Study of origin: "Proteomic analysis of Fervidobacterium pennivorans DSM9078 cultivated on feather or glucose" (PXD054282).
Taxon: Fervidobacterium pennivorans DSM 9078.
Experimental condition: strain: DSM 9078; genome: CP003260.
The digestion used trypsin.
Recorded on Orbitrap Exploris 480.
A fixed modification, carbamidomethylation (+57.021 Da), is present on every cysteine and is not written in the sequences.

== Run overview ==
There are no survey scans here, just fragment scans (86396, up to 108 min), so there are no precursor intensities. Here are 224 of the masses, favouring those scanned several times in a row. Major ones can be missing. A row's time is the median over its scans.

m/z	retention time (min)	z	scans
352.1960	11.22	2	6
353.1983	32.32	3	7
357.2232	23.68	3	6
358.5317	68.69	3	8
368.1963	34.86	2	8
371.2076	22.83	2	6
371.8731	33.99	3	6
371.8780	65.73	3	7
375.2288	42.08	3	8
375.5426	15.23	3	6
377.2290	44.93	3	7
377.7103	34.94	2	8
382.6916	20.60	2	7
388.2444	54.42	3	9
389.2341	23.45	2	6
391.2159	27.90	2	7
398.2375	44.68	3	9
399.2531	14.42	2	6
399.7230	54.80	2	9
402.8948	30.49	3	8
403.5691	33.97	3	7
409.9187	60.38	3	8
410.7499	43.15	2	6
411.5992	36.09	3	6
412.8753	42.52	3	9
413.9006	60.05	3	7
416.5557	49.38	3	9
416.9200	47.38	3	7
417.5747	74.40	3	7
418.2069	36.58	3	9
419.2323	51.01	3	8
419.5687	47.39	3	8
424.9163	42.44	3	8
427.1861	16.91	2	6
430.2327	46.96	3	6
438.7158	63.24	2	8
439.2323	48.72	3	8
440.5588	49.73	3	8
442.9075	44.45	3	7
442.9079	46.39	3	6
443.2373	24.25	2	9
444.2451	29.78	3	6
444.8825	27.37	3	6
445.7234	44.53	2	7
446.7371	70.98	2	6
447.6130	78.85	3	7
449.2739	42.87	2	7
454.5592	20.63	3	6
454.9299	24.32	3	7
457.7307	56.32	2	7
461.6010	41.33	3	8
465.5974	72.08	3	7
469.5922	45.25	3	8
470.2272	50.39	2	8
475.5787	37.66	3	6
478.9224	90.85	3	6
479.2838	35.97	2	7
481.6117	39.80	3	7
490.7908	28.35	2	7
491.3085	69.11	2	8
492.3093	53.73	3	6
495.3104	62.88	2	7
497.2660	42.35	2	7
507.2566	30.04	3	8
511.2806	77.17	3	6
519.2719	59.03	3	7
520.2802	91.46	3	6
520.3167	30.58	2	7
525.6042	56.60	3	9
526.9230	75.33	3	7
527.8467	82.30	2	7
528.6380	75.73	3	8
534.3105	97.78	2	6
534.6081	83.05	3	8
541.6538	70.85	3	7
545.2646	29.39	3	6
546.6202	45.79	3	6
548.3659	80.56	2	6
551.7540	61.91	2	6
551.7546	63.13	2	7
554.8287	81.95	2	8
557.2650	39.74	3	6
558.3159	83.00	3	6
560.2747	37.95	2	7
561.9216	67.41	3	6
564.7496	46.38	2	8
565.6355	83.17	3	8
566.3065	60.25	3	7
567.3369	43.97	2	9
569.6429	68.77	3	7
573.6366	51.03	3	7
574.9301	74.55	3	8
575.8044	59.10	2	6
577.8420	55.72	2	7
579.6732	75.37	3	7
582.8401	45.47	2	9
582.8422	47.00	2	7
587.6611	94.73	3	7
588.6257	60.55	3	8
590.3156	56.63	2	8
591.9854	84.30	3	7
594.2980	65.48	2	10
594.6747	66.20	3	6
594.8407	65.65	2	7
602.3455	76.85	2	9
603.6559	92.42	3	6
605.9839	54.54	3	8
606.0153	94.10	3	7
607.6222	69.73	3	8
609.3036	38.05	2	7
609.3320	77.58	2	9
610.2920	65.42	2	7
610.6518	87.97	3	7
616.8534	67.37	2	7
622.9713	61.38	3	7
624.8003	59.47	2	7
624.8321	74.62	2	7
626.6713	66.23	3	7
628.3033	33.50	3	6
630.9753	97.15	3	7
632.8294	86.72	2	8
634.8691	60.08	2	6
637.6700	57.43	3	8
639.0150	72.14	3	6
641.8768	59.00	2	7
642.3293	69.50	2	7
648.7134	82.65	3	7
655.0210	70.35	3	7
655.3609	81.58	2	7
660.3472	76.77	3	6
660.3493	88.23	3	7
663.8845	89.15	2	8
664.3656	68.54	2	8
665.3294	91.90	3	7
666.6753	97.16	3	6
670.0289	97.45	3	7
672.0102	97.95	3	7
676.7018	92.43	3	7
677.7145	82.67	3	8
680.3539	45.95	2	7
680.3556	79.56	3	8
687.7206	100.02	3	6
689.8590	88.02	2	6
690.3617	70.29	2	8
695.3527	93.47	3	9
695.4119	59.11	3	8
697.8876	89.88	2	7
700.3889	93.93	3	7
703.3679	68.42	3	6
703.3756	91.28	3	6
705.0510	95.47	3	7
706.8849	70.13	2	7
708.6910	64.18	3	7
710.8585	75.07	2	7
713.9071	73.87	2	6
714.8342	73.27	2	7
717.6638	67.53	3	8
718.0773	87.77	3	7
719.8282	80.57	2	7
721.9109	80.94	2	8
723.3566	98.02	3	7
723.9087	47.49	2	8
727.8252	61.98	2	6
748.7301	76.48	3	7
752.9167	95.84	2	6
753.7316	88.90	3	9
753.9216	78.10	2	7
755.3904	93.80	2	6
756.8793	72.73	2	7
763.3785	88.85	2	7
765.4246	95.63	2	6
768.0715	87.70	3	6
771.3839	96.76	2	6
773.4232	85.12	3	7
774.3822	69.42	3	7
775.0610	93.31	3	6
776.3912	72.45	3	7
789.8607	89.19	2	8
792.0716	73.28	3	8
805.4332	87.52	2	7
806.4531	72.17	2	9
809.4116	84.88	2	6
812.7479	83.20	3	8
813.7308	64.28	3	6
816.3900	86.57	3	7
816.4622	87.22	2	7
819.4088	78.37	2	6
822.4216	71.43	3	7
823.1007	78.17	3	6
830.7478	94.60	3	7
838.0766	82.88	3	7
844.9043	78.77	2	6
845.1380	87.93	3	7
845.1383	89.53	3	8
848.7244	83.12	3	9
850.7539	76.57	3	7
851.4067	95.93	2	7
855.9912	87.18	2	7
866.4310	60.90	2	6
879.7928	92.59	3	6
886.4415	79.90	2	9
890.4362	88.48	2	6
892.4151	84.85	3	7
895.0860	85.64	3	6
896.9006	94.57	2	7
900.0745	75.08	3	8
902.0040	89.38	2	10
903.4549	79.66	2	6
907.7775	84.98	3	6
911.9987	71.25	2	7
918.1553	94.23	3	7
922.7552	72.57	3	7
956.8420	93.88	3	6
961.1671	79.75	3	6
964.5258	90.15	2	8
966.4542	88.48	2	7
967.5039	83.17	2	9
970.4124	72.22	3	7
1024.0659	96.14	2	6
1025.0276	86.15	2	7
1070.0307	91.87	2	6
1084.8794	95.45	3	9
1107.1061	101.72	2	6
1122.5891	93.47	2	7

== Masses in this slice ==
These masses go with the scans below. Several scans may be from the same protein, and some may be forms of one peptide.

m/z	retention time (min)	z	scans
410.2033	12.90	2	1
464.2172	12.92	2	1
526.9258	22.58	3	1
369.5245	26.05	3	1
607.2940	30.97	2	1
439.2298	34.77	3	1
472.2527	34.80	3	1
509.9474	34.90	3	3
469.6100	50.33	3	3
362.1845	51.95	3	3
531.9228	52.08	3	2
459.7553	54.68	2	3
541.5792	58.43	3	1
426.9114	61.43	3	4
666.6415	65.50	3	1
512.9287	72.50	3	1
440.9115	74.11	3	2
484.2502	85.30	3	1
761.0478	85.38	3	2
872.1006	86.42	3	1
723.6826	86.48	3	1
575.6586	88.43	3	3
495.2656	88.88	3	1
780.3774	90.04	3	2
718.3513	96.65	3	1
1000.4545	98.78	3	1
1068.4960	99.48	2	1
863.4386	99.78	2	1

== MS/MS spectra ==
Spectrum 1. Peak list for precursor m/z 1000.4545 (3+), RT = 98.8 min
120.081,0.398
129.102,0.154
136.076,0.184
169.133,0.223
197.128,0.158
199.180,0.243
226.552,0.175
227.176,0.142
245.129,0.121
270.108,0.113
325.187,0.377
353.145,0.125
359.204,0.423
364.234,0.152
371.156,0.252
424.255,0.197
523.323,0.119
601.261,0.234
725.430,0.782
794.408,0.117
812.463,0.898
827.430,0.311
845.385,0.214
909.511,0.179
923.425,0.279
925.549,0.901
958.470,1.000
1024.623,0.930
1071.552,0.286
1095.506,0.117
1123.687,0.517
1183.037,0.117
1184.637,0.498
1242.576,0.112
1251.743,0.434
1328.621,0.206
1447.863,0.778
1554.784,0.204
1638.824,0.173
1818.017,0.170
Peptide call: FGTTDIGYFFVEDQHFATPWSNYEK, tentative, 60%; alternatively another sequence or form, tentative, 40%
From: Dipeptidyl aminopeptidase/acylaminoacyl peptidase (Ferpe_1527, H9UDK2), if the peptide is right
Assigned peaks: y_7 at 923.425; y_9 +AT at 1095.506; y_10 +F at 1242.576; y_19++ at 1183.037; y_1-H2O at 129.102; imm(F) at 120.081; imm(Y) at 136.076

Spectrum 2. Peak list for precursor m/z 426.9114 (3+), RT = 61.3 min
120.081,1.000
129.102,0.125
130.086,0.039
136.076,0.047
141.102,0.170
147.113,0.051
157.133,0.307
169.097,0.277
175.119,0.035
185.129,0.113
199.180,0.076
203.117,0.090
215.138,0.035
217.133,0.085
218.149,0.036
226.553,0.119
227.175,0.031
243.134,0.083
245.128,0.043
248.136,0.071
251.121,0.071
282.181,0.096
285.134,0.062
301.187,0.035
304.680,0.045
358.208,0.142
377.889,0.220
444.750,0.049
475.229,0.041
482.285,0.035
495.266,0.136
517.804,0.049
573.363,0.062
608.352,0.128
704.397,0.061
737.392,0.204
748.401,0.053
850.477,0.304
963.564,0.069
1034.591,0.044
Peptide call: FPAILEIHGGPK, confident, 99%
From: Dipeptidyl aminopeptidase/acylaminoacyl peptidase (Ferpe_1527, H9UDK2)
Assigned peaks: y_1 +K at 147.113; y_3 +GP at 301.187; y_4 +G at 358.208; y_5 +H at 495.266; y_5++ at 248.136; y_6 +I at 608.352; y_6++ at 304.680; y_7 +E at 737.392; y_8 +L at 850.477; y_9 +I at 963.564; y_9++ at 482.285; y_10 +A at 1034.591; y_10++ at 517.804; y_11+++ +P at 377.889; b_2 +FP at 245.128; y_1-H2O at 129.102; y_1-NH3 at 130.086; a_2 at 217.133; int PA-CO at 141.102; int AI-CO at 157.133; int PA at 169.097; int AI at 185.129; int IL-CO at 199.180; int LE-CO at 215.138; int IL at 227.175; int LE at 243.134; int PAI at 282.181; imm(F) at 120.081

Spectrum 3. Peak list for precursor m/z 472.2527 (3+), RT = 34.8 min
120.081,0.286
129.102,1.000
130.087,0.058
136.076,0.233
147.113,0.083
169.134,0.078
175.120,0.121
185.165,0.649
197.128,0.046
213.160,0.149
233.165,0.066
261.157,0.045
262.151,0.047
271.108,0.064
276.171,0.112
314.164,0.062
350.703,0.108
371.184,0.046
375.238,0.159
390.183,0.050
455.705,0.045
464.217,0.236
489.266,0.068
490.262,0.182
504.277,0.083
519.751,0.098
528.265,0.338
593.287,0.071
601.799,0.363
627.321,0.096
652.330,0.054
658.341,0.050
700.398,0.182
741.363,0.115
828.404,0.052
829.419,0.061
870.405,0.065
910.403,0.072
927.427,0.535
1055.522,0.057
Peptide call: VIFKGENHDLSR, confident, 99%
From: Dipeptidyl aminopeptidase/acylaminoacyl peptidase (Ferpe_1527, H9UDK2)
Assigned peaks: y_1 +R at 175.120; y_2 +S at 262.151; y_3 +L at 375.238; y_4 +D at 490.262; y_5 +H at 627.321; y_5++ at 314.164; y_6 +N at 741.363; y_6++ at 371.184; y_7 +E at 870.405; y_8 +G at 927.427; y_8++ at 464.217; y_9 +K at 1055.522; y_9++ at 528.265; y_10++ +F at 601.799; y_11++ +I at 658.341; b_2 +VI at 213.160; y_8-NH3 at 910.403; y_8-NH3++ at 455.705; y_9-NH3++ at 519.751; y_10-NH3++ at 593.287; a_2 at 185.165; int FK at 276.171; imm(F) at 120.081

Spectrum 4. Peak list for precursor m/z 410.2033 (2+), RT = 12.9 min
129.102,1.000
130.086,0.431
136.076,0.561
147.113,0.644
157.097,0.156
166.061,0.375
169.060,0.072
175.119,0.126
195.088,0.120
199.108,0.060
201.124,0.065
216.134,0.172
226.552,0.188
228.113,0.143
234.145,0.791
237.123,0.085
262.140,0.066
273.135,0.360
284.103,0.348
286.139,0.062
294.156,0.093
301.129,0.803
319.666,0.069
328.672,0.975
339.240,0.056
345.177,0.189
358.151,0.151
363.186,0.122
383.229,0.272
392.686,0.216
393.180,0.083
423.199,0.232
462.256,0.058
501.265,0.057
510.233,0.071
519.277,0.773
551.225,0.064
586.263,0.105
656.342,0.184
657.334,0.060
Peptide call: YHGVESK, confident, 99%
From: Dipeptidyl aminopeptidase/acylaminoacyl peptidase (Ferpe_1527, H9UDK2)
Assigned peaks: y_1 +K at 147.113; y_2 +S at 234.145; y_3 +E at 363.186; y_4 +V at 462.256; y_5 +G at 519.277; y_6 +H at 656.342; y_6++ at 328.672; b_2 +YH at 301.129; b_3 +G at 358.151; b_5 +VE at 586.263; y_1-H2O at 129.102; y_1-NH3 at 130.086; y_2-H2O at 216.134; y_3-H2O at 345.177; y_5-H2O at 501.265; y_6-H2O++ at 319.666; a_2 at 273.135; int GV at 157.097; int HG at 195.088; int GVE at 286.139; int HGV at 294.156; int HGVE at 423.199; imm(Y) at 136.076

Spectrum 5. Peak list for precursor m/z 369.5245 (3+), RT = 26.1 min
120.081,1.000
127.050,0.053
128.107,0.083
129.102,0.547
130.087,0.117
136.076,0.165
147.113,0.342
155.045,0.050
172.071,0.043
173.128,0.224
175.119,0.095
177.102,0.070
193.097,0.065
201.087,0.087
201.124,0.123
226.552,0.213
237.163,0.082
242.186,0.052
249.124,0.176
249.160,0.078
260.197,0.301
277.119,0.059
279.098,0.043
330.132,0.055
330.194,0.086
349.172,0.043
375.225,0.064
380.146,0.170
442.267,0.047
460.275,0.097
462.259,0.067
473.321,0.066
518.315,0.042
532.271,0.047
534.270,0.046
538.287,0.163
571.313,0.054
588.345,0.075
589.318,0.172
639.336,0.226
Peptide call: GNEFADIRGK, confident, 98%
From: Dipeptidyl aminopeptidase/acylaminoacyl peptidase (Ferpe_1527, H9UDK2)
Assigned peaks: y_1 +K at 147.113; y_4 +IRG at 473.321; y_4++ at 237.163; y_5 +D at 588.345; y_6++ +A at 330.194; b_2 +GN at 172.071; y_1-H2O at 129.102; y_1-NH3 at 130.087; b_2-NH3 at 155.045; imm(F) at 120.081

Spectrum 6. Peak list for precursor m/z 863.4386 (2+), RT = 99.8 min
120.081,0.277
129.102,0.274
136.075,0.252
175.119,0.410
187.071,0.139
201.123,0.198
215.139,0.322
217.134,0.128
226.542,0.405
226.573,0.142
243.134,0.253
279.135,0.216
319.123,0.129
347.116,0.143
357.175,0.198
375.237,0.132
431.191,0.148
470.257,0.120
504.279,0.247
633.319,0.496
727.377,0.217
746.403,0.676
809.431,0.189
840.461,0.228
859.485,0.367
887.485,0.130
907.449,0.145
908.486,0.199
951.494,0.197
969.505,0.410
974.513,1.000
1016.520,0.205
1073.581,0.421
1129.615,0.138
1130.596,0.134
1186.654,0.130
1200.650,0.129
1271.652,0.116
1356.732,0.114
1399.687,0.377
Peptide call: no reliable match
A peptide near this m/z would explain some peaks: ELYALHIEPFGELVDILEESLR, charge 3, m/z 862.45; its peaks: y_1 at 175.119; b_2 at 243.134; y_3 at 375.237; y_4 at 504.279; y_5 at 633.319; b_6 at 727.377; y_6 at 746.403; b_7 at 840.461; y_7 at 859.485; b_8 at 969.505; y_8 at 974.513; y_9 at 1073.581; b_12 at 1399.687

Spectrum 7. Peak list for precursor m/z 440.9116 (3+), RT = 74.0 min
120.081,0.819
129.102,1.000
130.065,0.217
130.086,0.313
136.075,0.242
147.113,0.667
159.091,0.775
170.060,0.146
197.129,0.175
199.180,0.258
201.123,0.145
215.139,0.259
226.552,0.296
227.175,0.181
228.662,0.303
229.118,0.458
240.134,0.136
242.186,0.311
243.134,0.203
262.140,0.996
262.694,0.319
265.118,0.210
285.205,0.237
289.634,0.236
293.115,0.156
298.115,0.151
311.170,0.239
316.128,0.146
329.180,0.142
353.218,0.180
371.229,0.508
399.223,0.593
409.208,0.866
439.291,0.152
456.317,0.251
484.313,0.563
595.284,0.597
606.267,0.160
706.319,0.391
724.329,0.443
Peptide call: LKEIIEWFDK, tentative, 50%; alternatively LKEILEWFDK, tentative, 50%
Mass alone cannot separate the I and L versions.
From: Dipeptidyl aminopeptidase/acylaminoacyl peptidase (Ferpe_1527, H9UDK2)
Assigned peaks for the leading candidate: y_1 +K at 147.113; y_2 +D at 262.140; y_3 +F at 409.208; y_4 +W at 595.284; y_5 +E at 724.329; b_2 +LK at 242.186; b_3 +E at 371.229; b_4 +I at 484.313; y_1-H2O at 129.102; y_1-NH3 at 130.086; y_4-NH3++ at 289.634; y_5-H2O at 706.319; b_3-H2O at 353.218; a_4 at 456.317; int II-CO at 199.180; int EI-CO at 215.139; int II at 227.175; int EI at 243.134; int EW at 316.128; imm(F) at 120.081; imm(W) at 159.091

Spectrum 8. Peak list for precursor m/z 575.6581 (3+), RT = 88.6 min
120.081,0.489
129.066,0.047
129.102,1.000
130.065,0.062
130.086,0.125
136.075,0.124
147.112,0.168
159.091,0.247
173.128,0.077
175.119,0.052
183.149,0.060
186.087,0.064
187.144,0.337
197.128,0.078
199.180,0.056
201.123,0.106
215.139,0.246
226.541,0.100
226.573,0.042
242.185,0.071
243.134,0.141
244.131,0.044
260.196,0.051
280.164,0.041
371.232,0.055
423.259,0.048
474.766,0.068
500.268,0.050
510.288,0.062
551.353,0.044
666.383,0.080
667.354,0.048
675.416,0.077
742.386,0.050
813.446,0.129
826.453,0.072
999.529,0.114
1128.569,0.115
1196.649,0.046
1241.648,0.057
Peptide call: LKEIIEWFDKYLK, tentative, 50%; alternatively LKEILEWFDKYLK, tentative, 50%
Mass alone cannot separate the I and L versions.
From: Dipeptidyl aminopeptidase/acylaminoacyl peptidase (Ferpe_1527, H9UDK2)
Assigned peaks for the leading candidate: y_1 +K at 147.112; y_2 +L at 260.196; y_3 +Y at 423.259; y_4 +K at 551.353; y_5 +D at 666.383; y_6 +F at 813.446; y_7 +W at 999.529; y_7++ at 500.268; y_8 +E at 1128.569; y_9 +I at 1241.648; y_11++ +EI at 742.386; b_2 +LK at 242.185; b_3 +E at 371.232; y_1-H2O at 129.102; y_1-NH3 at 130.086; int EI-CO at 215.139; int EI at 243.134; imm(F) at 120.081; imm(Y) at 136.075; imm(W) at 159.091

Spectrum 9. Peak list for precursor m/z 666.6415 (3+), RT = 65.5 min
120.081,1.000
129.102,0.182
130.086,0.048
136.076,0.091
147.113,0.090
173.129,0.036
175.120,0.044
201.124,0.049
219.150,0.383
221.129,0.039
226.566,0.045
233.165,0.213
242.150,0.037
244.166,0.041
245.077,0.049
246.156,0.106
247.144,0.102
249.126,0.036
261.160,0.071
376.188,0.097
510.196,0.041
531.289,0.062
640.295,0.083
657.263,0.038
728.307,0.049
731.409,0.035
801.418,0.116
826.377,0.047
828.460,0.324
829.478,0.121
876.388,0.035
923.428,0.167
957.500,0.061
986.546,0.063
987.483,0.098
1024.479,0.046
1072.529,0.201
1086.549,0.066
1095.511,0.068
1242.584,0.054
Peptide call: FVEDQHFATPWSNYEK, confident, 99%
From: Dipeptidyl aminopeptidase/acylaminoacyl peptidase (Ferpe_1527, H9UDK2)
Assigned peaks: y_1 +K at 147.113; y_5 at 640.295; y_6 +W at 826.377; y_7 +P at 923.428; y_8 +T at 1024.479; y_9 +A at 1095.511; y_10 +F at 1242.584; y_14++ at 876.388; b_2 +FV at 247.144; b_3 +E at 376.188; y_1-H2O at 129.102; y_1-NH3 at 130.086; a_2 at 219.150; int ED at 245.077; int EDQH at 510.196; imm(F) at 120.081; imm(Y) at 136.076

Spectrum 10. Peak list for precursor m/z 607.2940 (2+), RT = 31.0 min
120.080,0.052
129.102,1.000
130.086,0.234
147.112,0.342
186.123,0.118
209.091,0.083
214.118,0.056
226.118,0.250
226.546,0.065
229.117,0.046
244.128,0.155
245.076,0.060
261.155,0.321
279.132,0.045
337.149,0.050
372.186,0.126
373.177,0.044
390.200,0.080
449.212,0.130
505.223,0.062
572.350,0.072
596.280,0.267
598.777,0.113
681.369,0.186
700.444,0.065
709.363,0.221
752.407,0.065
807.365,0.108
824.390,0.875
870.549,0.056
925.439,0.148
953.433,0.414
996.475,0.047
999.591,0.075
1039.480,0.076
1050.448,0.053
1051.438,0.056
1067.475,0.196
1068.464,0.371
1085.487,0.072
Peptide call: RYEFIDENK, confident, 99%
From: Dipeptidyl aminopeptidase/acylaminoacyl peptidase (Ferpe_1527, H9UDK2)
Assigned peaks: y_1 +K at 147.112; y_2 +N at 261.155; y_3 +E at 390.200; y_4 +D at 505.223; b_3 +RYE at 449.212; b_4 +F at 596.280; b_5 +I at 709.363; b_6 +D at 824.390; b_7 +E at 953.433; b_8 +N at 1067.475; y_1-H2O at 129.102; y_1-NH3 at 130.086; y_2-NH3 at 244.128; y_3-H2O at 372.186; b_6-NH3 at 807.365; b_8-NH3 at 1050.448; a_5 at 681.369; a_7 at 925.439; a_8 at 1039.480; prec-NH3++ at 598.777; int ID at 229.117; int DE at 245.076; imm(F) at 120.080

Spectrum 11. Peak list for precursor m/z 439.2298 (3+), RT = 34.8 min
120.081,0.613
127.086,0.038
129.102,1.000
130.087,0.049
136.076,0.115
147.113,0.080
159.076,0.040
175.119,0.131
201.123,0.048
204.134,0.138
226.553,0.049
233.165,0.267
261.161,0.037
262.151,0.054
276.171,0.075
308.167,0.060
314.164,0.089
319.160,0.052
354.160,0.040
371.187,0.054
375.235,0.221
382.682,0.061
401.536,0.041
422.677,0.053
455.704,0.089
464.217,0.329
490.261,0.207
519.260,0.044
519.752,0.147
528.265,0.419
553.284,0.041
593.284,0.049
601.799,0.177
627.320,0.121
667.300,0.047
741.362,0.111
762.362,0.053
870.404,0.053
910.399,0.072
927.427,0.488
Against scan 3, the neutral mass is about 99.07 Da lighter. Recurring here: that scan's y_5++, y_6, y_6++, y_7, y_8, y_8++, y_9++ and y_10++.
Peptide call: IFKGENHDLSR, confident, 99%
From: Dipeptidyl aminopeptidase/acylaminoacyl peptidase (Ferpe_1527, H9UDK2)
Assigned peaks: y_1 +R at 175.119; y_2 +S at 262.151; y_3 +L at 375.235; y_4 +D at 490.261; y_5 +H at 627.320; y_5++ at 314.164; y_6 +N at 741.362; y_6++ at 371.187; y_7 +E at 870.404; y_8 +G at 927.427; y_8++ at 464.217; y_9++ +K at 528.265; y_10++ +F at 601.799; y_10+++ at 401.536; b_2 +IF at 261.161; y_8-NH3 at 910.399; y_8-NH3++ at 455.704; y_9-NH3++ at 519.752; y_10-NH3++ at 593.284; b_9-NH3++ at 519.260; a_2 at 233.165; int LS at 201.123; int FK at 276.171; imm(F) at 120.081

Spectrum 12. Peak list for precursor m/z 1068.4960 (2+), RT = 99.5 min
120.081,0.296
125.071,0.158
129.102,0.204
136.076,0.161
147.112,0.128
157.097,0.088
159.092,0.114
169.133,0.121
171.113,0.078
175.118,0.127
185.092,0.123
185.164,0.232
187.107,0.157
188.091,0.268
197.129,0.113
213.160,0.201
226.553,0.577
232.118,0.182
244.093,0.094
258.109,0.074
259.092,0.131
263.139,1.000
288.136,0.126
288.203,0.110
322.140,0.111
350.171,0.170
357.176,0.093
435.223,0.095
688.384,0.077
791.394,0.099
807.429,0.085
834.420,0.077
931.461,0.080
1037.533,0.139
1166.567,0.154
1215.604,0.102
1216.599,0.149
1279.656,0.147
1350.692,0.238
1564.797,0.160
Peptide call: YGTIDYEDIMQFVDEAVK, tentative, 60%; alternatively another sequence or form, tentative, 40%
From: Dipeptidyl aminopeptidase/acylaminoacyl peptidase (Ferpe_1527, H9UDK2), if the peptide is right
Assigned peaks: y_1 +K at 147.112; y_7 at 807.429; b_3 +YGT at 322.140; b_4 +I at 435.223; y_1-H2O at 129.102; imm(F) at 120.081; imm(Y) at 136.076

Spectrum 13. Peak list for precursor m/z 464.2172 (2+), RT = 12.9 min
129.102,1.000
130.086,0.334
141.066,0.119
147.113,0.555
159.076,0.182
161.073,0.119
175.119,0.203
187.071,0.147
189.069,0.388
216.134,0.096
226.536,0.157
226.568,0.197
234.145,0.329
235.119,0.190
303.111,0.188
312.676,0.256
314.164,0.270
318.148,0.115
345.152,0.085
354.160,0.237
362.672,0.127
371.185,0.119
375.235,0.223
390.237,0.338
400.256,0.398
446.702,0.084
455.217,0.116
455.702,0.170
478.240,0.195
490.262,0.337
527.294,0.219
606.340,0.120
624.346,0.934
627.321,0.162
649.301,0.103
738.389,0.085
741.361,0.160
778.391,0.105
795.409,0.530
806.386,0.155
Relative to scan 11, the neutral mass is about 388.25 Da lighter. The peaks in common include that scan's y_1, y_3, y_4, y_5, y_5++, y_6 and y_6++.
Peptide call: GENHDLSR, confident, 99%
From: Dipeptidyl aminopeptidase/acylaminoacyl peptidase (Ferpe_1527, H9UDK2)
Assigned peaks: y_1 +R at 175.119; y_3 +LS at 375.235; y_4 +D at 490.262; y_5 +H at 627.321; y_5++ at 314.164; y_6 +N at 741.361; y_6++ at 371.185; b_2 +GE at 187.071; y_6-NH3++ at 362.672; a_2 at 159.076; prec-NH3++ at 455.702
Probably mixed in: MGNPHSGVK, charge 2, m/z 463.73; its peaks: y_1 at 147.113; b_2 at 189.069; b_3 at 303.111; y_4 at 390.237; y_5 at 527.294; y_6 at 624.346; y_7 at 738.389; y_8 at 795.409

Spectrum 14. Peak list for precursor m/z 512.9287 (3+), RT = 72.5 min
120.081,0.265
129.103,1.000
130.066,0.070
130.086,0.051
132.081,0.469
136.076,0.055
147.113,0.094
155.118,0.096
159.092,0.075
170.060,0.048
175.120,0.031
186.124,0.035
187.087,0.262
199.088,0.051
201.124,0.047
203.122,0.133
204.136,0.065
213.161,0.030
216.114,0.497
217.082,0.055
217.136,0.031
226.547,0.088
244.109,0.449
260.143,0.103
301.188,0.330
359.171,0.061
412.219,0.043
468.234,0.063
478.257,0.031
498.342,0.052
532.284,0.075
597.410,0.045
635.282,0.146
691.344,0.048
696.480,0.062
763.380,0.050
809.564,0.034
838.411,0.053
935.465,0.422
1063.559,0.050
Peptide call: GWVMKPFNFEPGK, confident, 98%
From: Dipeptidyl aminopeptidase/acylaminoacyl peptidase (Ferpe_1527, H9UDK2)
Assigned peaks: y_1 +K at 147.113; y_2 +G at 204.136; y_3 +P at 301.188; y_6 +NFE at 691.344; y_7 +F at 838.411; y_8 +P at 935.465; y_8++ at 468.234; y_9 +K at 1063.559; y_9++ at 532.284; b_2 +GW at 244.109; y_1-H2O at 129.103; y_1-NH3 at 130.086; y_2-H2O at 186.124; y_4-H2O at 412.219; a_2 at 216.114; int MK at 260.143; int PFN at 359.171; int PFNFE at 635.282; imm(F) at 120.081; imm(W) at 159.092

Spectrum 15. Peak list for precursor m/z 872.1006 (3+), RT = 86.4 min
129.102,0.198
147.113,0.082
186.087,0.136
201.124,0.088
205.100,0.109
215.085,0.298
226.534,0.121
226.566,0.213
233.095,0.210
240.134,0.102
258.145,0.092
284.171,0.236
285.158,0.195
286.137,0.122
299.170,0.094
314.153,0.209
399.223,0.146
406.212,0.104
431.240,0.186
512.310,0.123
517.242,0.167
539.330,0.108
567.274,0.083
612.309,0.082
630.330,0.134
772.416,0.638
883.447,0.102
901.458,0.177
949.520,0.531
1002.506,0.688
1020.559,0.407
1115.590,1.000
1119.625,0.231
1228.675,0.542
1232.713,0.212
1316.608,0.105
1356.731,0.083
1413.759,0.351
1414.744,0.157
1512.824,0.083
Peptide call: IGVTGGSYGGFMTNWIIGHTDRFK, tentative, 60%; alternatively another sequence or form, tentative, 40%
From: Dipeptidyl aminopeptidase/acylaminoacyl peptidase (Ferpe_1527, H9UDK2), if the peptide is right
Assigned peaks: y_1 +K at 147.113; y_14++ at 883.447; y_1-H2O at 129.102
Probably mixed in: GLDLILVAPNAQPPVAR, charge 2, m/z 872.51; its peaks: b_3 at 286.137; b_4 at 399.223; b_5 at 512.310; y_5 at 539.330; y_9 at 949.520; y_10 at 1020.559; y_11 at 1119.625; y_12 at 1232.713

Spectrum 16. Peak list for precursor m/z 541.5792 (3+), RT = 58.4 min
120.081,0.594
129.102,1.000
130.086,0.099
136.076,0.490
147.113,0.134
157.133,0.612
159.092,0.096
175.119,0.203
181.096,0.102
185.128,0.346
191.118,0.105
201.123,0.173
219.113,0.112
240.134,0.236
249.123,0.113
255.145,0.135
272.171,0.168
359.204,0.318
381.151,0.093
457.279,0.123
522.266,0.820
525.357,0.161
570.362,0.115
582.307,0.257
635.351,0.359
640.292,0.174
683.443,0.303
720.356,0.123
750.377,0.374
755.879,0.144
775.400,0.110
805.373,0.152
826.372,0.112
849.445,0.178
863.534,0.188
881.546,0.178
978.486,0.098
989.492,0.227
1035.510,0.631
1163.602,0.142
Relative to scan 9, the neutral mass is about 375.19 Da lighter. The peaks in common include scan 9's y_1, y_5 and y_6.
Peptide call: DQHFATPWSNYEK, fairly confident, 90%
From: Dipeptidyl aminopeptidase/acylaminoacyl peptidase (Ferpe_1527, H9UDK2)
Assigned peaks: y_1 +K at 147.113; y_5 at 640.292; y_6 +W at 826.372; b_3 +DQH at 381.151; y_1-H2O at 129.102; y_1-NH3 at 130.086; imm(F) at 120.081; imm(Y) at 136.076; imm(W) at 159.092

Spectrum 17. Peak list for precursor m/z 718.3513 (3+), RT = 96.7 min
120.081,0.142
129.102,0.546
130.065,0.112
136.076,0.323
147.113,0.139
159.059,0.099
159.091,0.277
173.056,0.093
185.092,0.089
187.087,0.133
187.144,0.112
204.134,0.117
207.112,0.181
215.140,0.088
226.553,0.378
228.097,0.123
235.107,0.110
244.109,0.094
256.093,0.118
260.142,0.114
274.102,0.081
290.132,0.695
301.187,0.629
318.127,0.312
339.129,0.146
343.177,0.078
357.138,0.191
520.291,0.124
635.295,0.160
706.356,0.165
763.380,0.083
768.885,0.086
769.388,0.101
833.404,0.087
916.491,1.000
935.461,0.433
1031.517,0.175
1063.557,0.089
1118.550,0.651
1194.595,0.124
Compared with scan 14, this peptide measures about 616.27 Da heavier. Shared peaks include that scan's y_1, y_2, y_3, y_8 and y_9.
Peptide call: DGTTLEGWVMKPFNFEPGK, confident, 99%
From: Dipeptidyl aminopeptidase/acylaminoacyl peptidase (Ferpe_1527, H9UDK2)
Assigned peaks: y_1 +K at 147.113; y_2 +G at 204.134; y_3 +P at 301.187; y_8 at 935.461; y_9 +K at 1063.557; y_10 +M at 1194.595; y_13++ +GWV at 768.885; y_14++ +E at 833.404; b_2 +DG at 173.056; b_3 +T at 274.102; y_1-H2O at 129.102; b_3-H2O at 256.093; b_4-H2O at 357.138; int GWV at 343.177; imm(F) at 120.081; imm(W) at 159.091; y_13++ isotope at 769.388
Probably mixed in: MWSDPIADMLTR, charge 2, m/z 718.34; its peaks: b_2 at 318.127; y_4 at 520.291; y_6 at 706.356; y_8 at 916.491; y_9 at 1031.517; y_10 at 1118.550

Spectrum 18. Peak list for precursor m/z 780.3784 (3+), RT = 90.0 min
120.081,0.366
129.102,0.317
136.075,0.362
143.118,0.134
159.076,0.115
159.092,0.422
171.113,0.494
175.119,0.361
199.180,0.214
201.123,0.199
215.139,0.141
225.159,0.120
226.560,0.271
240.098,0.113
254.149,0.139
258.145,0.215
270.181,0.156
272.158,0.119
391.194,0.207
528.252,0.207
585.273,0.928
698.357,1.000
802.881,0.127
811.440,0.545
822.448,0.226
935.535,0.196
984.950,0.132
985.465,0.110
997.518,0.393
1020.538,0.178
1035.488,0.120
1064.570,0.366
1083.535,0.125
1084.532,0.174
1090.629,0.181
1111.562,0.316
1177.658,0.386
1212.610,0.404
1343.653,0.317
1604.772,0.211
Peptide call: IGVTGGSYGGFMTNWIIGHTDR, confident, 99%
From: Dipeptidyl aminopeptidase/acylaminoacyl peptidase (Ferpe_1527, H9UDK2)
Assigned peaks: y_1 +R at 175.119; y_3 +TD at 391.194; y_4 +H at 528.252; y_5 +G at 585.273; y_6 +I at 698.357; y_7 +I at 811.440; y_8 +W at 997.518; y_9 +N at 1111.562; y_10 +T at 1212.610; y_11 +M at 1343.653; y_14 +GGF at 1604.772; y_14++ at 802.881; y_18++ at 984.950; b_2 +IG at 171.113; b_3 +V at 270.181; a_2 at 143.118; int TG at 159.076; int VT at 201.123; int GVT at 258.145; imm(F) at 120.081; imm(Y) at 136.075; imm(W) at 159.092

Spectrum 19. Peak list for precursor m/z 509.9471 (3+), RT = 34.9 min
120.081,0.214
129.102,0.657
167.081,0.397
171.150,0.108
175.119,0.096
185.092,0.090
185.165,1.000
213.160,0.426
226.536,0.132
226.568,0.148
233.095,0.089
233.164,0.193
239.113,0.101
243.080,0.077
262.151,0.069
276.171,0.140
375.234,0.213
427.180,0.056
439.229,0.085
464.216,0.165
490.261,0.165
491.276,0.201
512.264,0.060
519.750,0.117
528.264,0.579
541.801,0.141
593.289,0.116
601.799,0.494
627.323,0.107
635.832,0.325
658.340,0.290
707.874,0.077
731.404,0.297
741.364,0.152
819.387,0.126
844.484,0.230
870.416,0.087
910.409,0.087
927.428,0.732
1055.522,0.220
Against scan 3, the neutral mass is about 113.08 Da heavier. Shared peaks include that scan's y_5, y_6, y_8, y_8++, y_9, y_9++, y_10++ and y_11++.
Peptide call: LVIFKGENHDLSR, confident, 99%
From: Dipeptidyl aminopeptidase/acylaminoacyl peptidase (Ferpe_1527, H9UDK2)
Assigned peaks: y_1 +R at 175.119; y_2 +S at 262.151; y_3 +L at 375.234; y_4 +D at 490.261; y_5 +H at 627.323; y_6 +N at 741.364; y_8 +GE at 927.428; y_8++ at 464.216; y_9 +K at 1055.522; y_9++ at 528.264; y_10++ +F at 601.799; y_11++ +I at 658.340; y_11+++ at 439.229; y_12++ +V at 707.874; b_2 +LV at 213.160; y_8-NH3 at 910.409; y_9-NH3++ at 519.750; y_10-NH3++ at 593.289; a_2 at 185.165; int FK at 276.171; imm(F) at 120.081

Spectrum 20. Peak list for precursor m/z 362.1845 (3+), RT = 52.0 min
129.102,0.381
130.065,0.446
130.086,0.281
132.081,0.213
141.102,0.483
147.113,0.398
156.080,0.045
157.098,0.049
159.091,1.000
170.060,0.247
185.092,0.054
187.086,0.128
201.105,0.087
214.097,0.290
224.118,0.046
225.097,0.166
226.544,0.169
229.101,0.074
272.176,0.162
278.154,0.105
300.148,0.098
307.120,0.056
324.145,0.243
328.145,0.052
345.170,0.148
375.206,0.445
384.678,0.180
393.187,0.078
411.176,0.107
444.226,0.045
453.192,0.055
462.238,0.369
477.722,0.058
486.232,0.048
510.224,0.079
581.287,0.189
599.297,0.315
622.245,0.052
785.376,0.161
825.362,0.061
Peptide call: LWWHSPMK, confident, 99%
From: Dipeptidyl aminopeptidase/acylaminoacyl peptidase (Ferpe_1527, H9UDK2)
Assigned peaks: y_1 +K at 147.113; y_2 +M at 278.154; y_3 +P at 375.206; y_4 +S at 462.238; y_5 +H at 599.297; y_5++ at 300.148; y_6 +W at 785.376; y_6++ at 393.187; y_7++ +W at 486.232; y_1-H2O at 129.102; y_1-NH3 at 130.086; y_4-H2O at 444.226; y_5-H2O at 581.287; y_6-NH3++ at 384.678; y_7-NH3++ at 477.722; a_2 at 272.176; int SP-CO at 157.098; int SP at 185.092; int PM-CO at 201.105; int HS at 225.097; int PM at 229.101; int WH at 324.145; int WHS at 411.176; int HSPM at 453.192; int WWH at 510.224; imm(W) at 159.091

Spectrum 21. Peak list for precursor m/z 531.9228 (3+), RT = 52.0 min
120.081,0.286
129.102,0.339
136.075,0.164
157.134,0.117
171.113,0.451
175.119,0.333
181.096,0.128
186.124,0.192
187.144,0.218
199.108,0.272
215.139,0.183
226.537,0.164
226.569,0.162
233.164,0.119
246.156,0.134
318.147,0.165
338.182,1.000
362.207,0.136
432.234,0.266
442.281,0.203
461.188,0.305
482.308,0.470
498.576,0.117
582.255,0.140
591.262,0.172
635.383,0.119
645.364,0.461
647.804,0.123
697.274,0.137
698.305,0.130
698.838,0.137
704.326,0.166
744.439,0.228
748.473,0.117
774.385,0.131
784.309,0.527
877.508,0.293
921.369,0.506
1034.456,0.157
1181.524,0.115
Peptide call: TPTLFIHSDEDYR, confident, 99%
From: Dipeptidyl aminopeptidase/acylaminoacyl peptidase (Ferpe_1527, H9UDK2)
Assigned peaks: y_1 +R at 175.119; y_2 +Y at 338.182; y_4 +ED at 582.255; y_5 +D at 697.274; y_6 +S at 784.309; y_7 +H at 921.369; y_7++ at 461.188; y_8 +I at 1034.456; y_9 +F at 1181.524; y_9++ at 591.262; y_10++ +L at 647.804; b_2 +TP at 199.108; b_2-H2O at 181.096; a_2 at 171.113; int TL-CO at 187.144; int TL at 215.139; int TLF at 362.207; imm(F) at 120.081; imm(Y) at 136.075

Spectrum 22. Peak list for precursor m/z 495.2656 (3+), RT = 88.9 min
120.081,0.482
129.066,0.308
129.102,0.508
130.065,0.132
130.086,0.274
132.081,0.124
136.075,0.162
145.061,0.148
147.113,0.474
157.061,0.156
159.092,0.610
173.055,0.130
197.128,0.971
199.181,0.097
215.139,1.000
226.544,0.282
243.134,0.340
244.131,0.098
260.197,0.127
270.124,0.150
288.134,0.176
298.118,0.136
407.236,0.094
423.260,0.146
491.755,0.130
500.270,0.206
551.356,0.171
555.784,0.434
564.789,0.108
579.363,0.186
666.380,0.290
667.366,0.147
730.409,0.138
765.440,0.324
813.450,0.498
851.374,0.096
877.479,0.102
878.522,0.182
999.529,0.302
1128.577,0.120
Peptide call: EIIEWFDKYLK, tentative, 50%; alternatively EILEWFDKYLK, tentative, 50%
Mass alone cannot separate the I and L versions.
From: Dipeptidyl aminopeptidase/acylaminoacyl peptidase (Ferpe_1527, H9UDK2)
Assigned peaks for the leading candidate: y_1 +K at 147.113; y_2 +L at 260.197; y_3 +Y at 423.260; y_4 +K at 551.356; y_5 +D at 666.380; y_6 +F at 813.450; y_7 +W at 999.529; y_7++ at 500.270; y_8 +E at 1128.577; y_8++ at 564.789; b_2 +EI at 243.134; y_1-H2O at 129.102; y_1-NH3 at 130.086; y_7-NH3++ at 491.755; y_8-H2O++ at 555.784; a_2 at 215.139; int DK at 244.131; imm(F) at 120.081; imm(Y) at 136.075; imm(W) at 159.092

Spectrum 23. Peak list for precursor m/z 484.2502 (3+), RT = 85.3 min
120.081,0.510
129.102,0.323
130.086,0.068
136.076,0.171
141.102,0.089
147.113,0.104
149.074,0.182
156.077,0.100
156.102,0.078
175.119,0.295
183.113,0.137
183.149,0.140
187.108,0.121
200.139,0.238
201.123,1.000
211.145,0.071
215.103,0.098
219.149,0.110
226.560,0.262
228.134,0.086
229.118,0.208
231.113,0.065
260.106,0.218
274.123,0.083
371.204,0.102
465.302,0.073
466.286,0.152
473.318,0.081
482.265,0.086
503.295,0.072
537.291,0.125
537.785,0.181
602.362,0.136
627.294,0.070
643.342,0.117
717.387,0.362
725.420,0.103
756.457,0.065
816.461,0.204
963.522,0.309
Peptide call: DIMQFVDEAVKR, confident, 99%
From: Dipeptidyl aminopeptidase/acylaminoacyl peptidase (Ferpe_1527, H9UDK2)
Assigned peaks: y_1 +R at 175.119; y_4 +AVK at 473.318; y_5 +E at 602.362; y_6 +D at 717.387; y_7 +V at 816.461; y_8 +F at 963.522; y_8++ at 482.265; b_2 +DI at 229.118; y_9-H2O++ at 537.291; y_9-NH3++ at 537.785; a_2 at 201.123; int VD-CO at 187.108; int VD at 215.103; int MQ at 260.106; imm(F) at 120.081

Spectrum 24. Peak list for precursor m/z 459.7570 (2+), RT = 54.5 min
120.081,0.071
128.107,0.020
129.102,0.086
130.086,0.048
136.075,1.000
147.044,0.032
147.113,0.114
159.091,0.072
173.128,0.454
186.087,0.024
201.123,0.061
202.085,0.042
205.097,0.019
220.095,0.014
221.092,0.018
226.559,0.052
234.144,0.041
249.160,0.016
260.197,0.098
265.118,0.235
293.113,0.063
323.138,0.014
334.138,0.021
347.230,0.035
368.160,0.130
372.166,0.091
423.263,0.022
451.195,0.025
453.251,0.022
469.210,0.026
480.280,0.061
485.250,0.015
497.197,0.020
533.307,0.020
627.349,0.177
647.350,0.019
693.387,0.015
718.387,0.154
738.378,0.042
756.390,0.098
Peptide call: SIANWISK, confident, 99%
From: Dipeptidyl aminopeptidase/acylaminoacyl peptidase (Ferpe_1527, H9UDK2)
Assigned peaks: y_1 +K at 147.113; y_2 +S at 234.144; y_3 +I at 347.230; y_4 +W at 533.307; y_5 +N at 647.350; y_6 +A at 718.387; b_2 +SI at 201.123; y_1-H2O at 129.102; y_1-NH3 at 130.086; a_2 at 173.128; int ANW at 372.166; int IANW at 485.250; imm(W) at 159.091

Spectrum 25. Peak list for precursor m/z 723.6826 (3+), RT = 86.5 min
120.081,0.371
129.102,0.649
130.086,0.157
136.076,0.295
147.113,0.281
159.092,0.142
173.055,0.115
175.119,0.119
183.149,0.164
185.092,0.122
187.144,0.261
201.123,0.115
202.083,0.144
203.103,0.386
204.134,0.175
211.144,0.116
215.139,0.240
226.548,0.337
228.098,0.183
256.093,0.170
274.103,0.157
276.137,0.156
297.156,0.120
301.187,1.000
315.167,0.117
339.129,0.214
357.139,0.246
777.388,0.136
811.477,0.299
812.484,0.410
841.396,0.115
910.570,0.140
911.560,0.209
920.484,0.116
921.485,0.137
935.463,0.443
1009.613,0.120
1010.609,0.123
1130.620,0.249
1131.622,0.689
Relative to scan 17, this peptide measures about 15.99 Da heavier. Recurring here: that scan's b_2, b_3, y_1, y_2, y_3 and y_8.
Peptide call: DGTTLEGWVM(ox)KPFNFEPGK, fairly confident, 90%
From: Dipeptidyl aminopeptidase/acylaminoacyl peptidase (Ferpe_1527, H9UDK2)
Assigned peaks: y_1 +K at 147.113; y_2 +G at 204.134; y_3 +P at 301.187; y_8 at 935.463; b_2 +DG at 173.055; b_3 +T at 274.103; y_1-H2O at 129.102; y_1-NH3 at 130.086; b_3-H2O at 256.093; b_4-H2O at 357.139; imm(F) at 120.081; imm(W) at 159.092

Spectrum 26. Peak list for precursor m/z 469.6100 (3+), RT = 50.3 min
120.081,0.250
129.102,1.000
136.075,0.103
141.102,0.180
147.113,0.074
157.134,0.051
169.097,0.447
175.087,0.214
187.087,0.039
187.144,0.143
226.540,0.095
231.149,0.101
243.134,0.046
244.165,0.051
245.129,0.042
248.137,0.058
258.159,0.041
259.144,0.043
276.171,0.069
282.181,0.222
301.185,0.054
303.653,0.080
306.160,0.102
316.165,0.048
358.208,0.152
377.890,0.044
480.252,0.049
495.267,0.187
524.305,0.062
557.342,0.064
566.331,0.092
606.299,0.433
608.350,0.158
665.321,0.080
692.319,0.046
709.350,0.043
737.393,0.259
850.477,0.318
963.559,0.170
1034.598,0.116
Against scan 2, the neutral mass is about 128.10 Da heavier. The peaks in common include that scan's y_5, y_5++, y_6, y_7, y_8, y_9, y_10 and y_11+++.
Peptide call: KFPAILEIHGGPK, confident, 99%
From: Dipeptidyl aminopeptidase/acylaminoacyl peptidase (Ferpe_1527, H9UDK2)
Assigned peaks: y_1 +K at 147.113; y_2 +P at 244.165; y_3 +G at 301.185; y_4 +G at 358.208; y_5 +H at 495.267; y_5++ at 248.137; y_6 +I at 608.350; y_7 +E at 737.393; y_8 +L at 850.477; y_9 +I at 963.559; y_10 +A at 1034.598; y_11++ +P at 566.331; y_11+++ at 377.890; b_2 +KF at 276.171; b_5 +PAI at 557.342; y_1-H2O at 129.102; b_2-H2O at 258.159; b_2-NH3 at 259.144; int PAI at 282.181; int FPA at 316.165; int PAILE at 524.305; imm(F) at 120.081

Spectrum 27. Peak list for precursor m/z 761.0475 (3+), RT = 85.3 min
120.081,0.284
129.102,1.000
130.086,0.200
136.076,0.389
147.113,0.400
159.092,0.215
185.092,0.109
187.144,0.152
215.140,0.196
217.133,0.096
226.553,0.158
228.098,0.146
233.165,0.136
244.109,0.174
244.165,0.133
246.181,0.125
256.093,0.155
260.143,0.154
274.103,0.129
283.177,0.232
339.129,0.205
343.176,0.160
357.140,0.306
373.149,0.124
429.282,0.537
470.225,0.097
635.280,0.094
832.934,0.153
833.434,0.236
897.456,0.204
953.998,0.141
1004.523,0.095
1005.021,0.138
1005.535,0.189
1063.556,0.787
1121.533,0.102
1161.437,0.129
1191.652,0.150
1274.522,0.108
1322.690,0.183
Compared with scan 17, the neutral mass is about 128.09 Da heavier. Recurring here: that scan's b_3 and y_1. Moved by the same mass, divided by the ion's charge: that scan's y_3 to 429.282 (y_4 here), y_8 to 1063.556 (y_9 here), y_9 to 1191.652 (y_10 here), y_10 to 1322.690 (y_11 here), y_13++ to 832.934 (y_14++ here).
Peptide call: DGTTLEGWVMKPFNFEPGKK, fairly confident, 90%
From: Dipeptidyl aminopeptidase/acylaminoacyl peptidase (Ferpe_1527, H9UDK2)
Assigned peaks: y_1 +K at 147.113; y_4 +PGK at 429.282; y_9 at 1063.556; y_10 +K at 1191.652; y_11 +M at 1322.690; y_14++ +GWV at 832.934; y_15++ +E at 897.456; y_16++ +L at 953.998; y_17++ +T at 1004.523; b_3 +DGT at 274.103; y_1-H2O at 129.102; y_1-NH3 at 130.086; b_3-H2O at 256.093; b_4-H2O at 357.140; b_5-H2O at 470.225; int TL-CO at 187.144; int TL at 215.140; int GW at 244.109; int MK at 260.143; int PGK at 283.177; int GWV at 343.176; int EGW at 373.149; int PFNFE at 635.280; imm(F) at 120.081; imm(W) at 159.092; y_14++ isotope at 833.434; y_17++ isotope at 1005.021

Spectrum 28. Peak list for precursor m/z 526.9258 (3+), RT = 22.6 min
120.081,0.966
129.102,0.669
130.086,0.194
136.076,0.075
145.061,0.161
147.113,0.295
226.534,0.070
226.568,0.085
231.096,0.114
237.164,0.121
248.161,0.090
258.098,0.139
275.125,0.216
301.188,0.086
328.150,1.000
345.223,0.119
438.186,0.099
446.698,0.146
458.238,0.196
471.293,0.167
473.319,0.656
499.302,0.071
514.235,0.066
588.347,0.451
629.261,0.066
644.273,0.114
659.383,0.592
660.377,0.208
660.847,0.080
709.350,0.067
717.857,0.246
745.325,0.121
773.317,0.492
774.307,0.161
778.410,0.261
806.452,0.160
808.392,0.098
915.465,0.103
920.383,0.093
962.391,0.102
Relative to scan 5, this peptide measures about 472.20 Da heavier. Shared peaks include scan 5's y_1, y_4, y_4++ and y_5. Shifted by that mass: that scan's b_2 to 644.273 (b_7 here).
Peptide call: GSDGRGNEFADIRGK, confident, 99%
From: Dipeptidyl aminopeptidase/acylaminoacyl peptidase (Ferpe_1527, H9UDK2)
Assigned peaks: y_1 +K at 147.113; y_4 +IRG at 473.319; y_4++ at 237.164; y_5 +D at 588.347; y_6 +A at 659.383; y_7 +F at 806.452; y_13++ at 717.857; b_2 +GS at 145.061; b_7 at 644.273; b_8 +E at 773.317; b_9 +F at 920.383; y_1-H2O at 129.102; y_1-NH3 at 130.086; y_13-NH3++ at 709.350; a_8 at 745.325; imm(F) at 120.081

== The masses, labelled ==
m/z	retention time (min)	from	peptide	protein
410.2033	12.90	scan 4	YHGVESK	Dipeptidyl aminopeptidase/acylaminoacyl peptidase (H9UDK2)
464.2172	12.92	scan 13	GENHDLSR	Dipeptidyl aminopeptidase/acylaminoacyl peptidase (H9UDK2)
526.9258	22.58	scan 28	GSDGRGNEFADIRGK	Dipeptidyl aminopeptidase/acylaminoacyl peptidase (H9UDK2)
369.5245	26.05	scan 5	GNEFADIRGK	Dipeptidyl aminopeptidase/acylaminoacyl peptidase (H9UDK2)
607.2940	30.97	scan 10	RYEFIDENK	Dipeptidyl aminopeptidase/acylaminoacyl peptidase (H9UDK2)
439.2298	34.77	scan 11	IFKGENHDLSR	Dipeptidyl aminopeptidase/acylaminoacyl peptidase (H9UDK2)
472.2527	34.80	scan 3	VIFKGENHDLSR	Dipeptidyl aminopeptidase/acylaminoacyl peptidase (H9UDK2)
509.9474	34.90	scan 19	LVIFKGENHDLSR	Dipeptidyl aminopeptidase/acylaminoacyl peptidase (H9UDK2)
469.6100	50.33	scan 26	KFPAILEIHGGPK	Dipeptidyl aminopeptidase/acylaminoacyl peptidase (H9UDK2)
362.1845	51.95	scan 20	LWWHSPMK	Dipeptidyl aminopeptidase/acylaminoacyl peptidase (H9UDK2)
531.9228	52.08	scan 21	TPTLFIHSDEDYR	Dipeptidyl aminopeptidase/acylaminoacyl peptidase (H9UDK2)
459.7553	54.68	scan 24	SIANWISK	Dipeptidyl aminopeptidase/acylaminoacyl peptidase (H9UDK2)
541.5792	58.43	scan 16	DQHFATPWSNYEK	Dipeptidyl aminopeptidase/acylaminoacyl peptidase (H9UDK2)
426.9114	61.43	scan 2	FPAILEIHGGPK	Dipeptidyl aminopeptidase/acylaminoacyl peptidase (H9UDK2)
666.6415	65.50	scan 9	FVEDQHFATPWSNYEK	Dipeptidyl aminopeptidase/acylaminoacyl peptidase (H9UDK2)
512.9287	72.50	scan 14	GWVMKPFNFEPGK	Dipeptidyl aminopeptidase/acylaminoacyl peptidase (H9UDK2)
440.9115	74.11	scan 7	LKEIIEWFDK (I or L uncertain)	Dipeptidyl aminopeptidase/acylaminoacyl peptidase (H9UDK2)
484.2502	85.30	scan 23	DIMQFVDEAVKR	Dipeptidyl aminopeptidase/acylaminoacyl peptidase (H9UDK2)
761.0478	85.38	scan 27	DGTTLEGWVMKPFNFEPGKK	Dipeptidyl aminopeptidase/acylaminoacyl peptidase (H9UDK2)
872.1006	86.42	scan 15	IGVTGGSYGGFMTNWIIGHTDRFK (uncertain)	Dipeptidyl aminopeptidase/acylaminoacyl peptidase (H9UDK2), if the peptide is right
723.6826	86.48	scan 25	DGTTLEGWVM(ox)KPFNFEPGK	Dipeptidyl aminopeptidase/acylaminoacyl peptidase (H9UDK2)
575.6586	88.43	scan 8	LKEIIEWFDKYLK (I or L uncertain)	Dipeptidyl aminopeptidase/acylaminoacyl peptidase (H9UDK2)
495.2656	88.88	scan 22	EIIEWFDKYLK (I or L uncertain)	Dipeptidyl aminopeptidase/acylaminoacyl peptidase (H9UDK2)
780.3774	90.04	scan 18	IGVTGGSYGGFMTNWIIGHTDR	Dipeptidyl aminopeptidase/acylaminoacyl peptidase (H9UDK2)
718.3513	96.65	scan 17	DGTTLEGWVMKPFNFEPGK	Dipeptidyl aminopeptidase/acylaminoacyl peptidase (H9UDK2)
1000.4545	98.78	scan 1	FGTTDIGYFFVEDQHFATPWSNYEK (uncertain)	Dipeptidyl aminopeptidase/acylaminoacyl peptidase (H9UDK2), if the peptide is right
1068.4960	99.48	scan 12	YGTIDYEDIMQFVDEAVK (uncertain)	Dipeptidyl aminopeptidase/acylaminoacyl peptidase (H9UDK2), if the peptide is right
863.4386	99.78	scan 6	unknown	-

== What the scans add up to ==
- Scans 2, 3, 4, 5, 7, 8, 9, 10, 11, 13, 14, 16, 17, 18, 19, 20, 21, 22, 23, 24, 25, 26, 27 and 28: 23 peptides of Dipeptidyl aminopeptidase/acylaminoacyl peptidase (Ferpe_1527, H9UDK2). These scans cover residues 418-449, 477-491, 499-540, 549-556, 566-589, 596-608, 623-642 and 653-665 of its 668 residues. Scans 1, 12 and 15 may belong here too.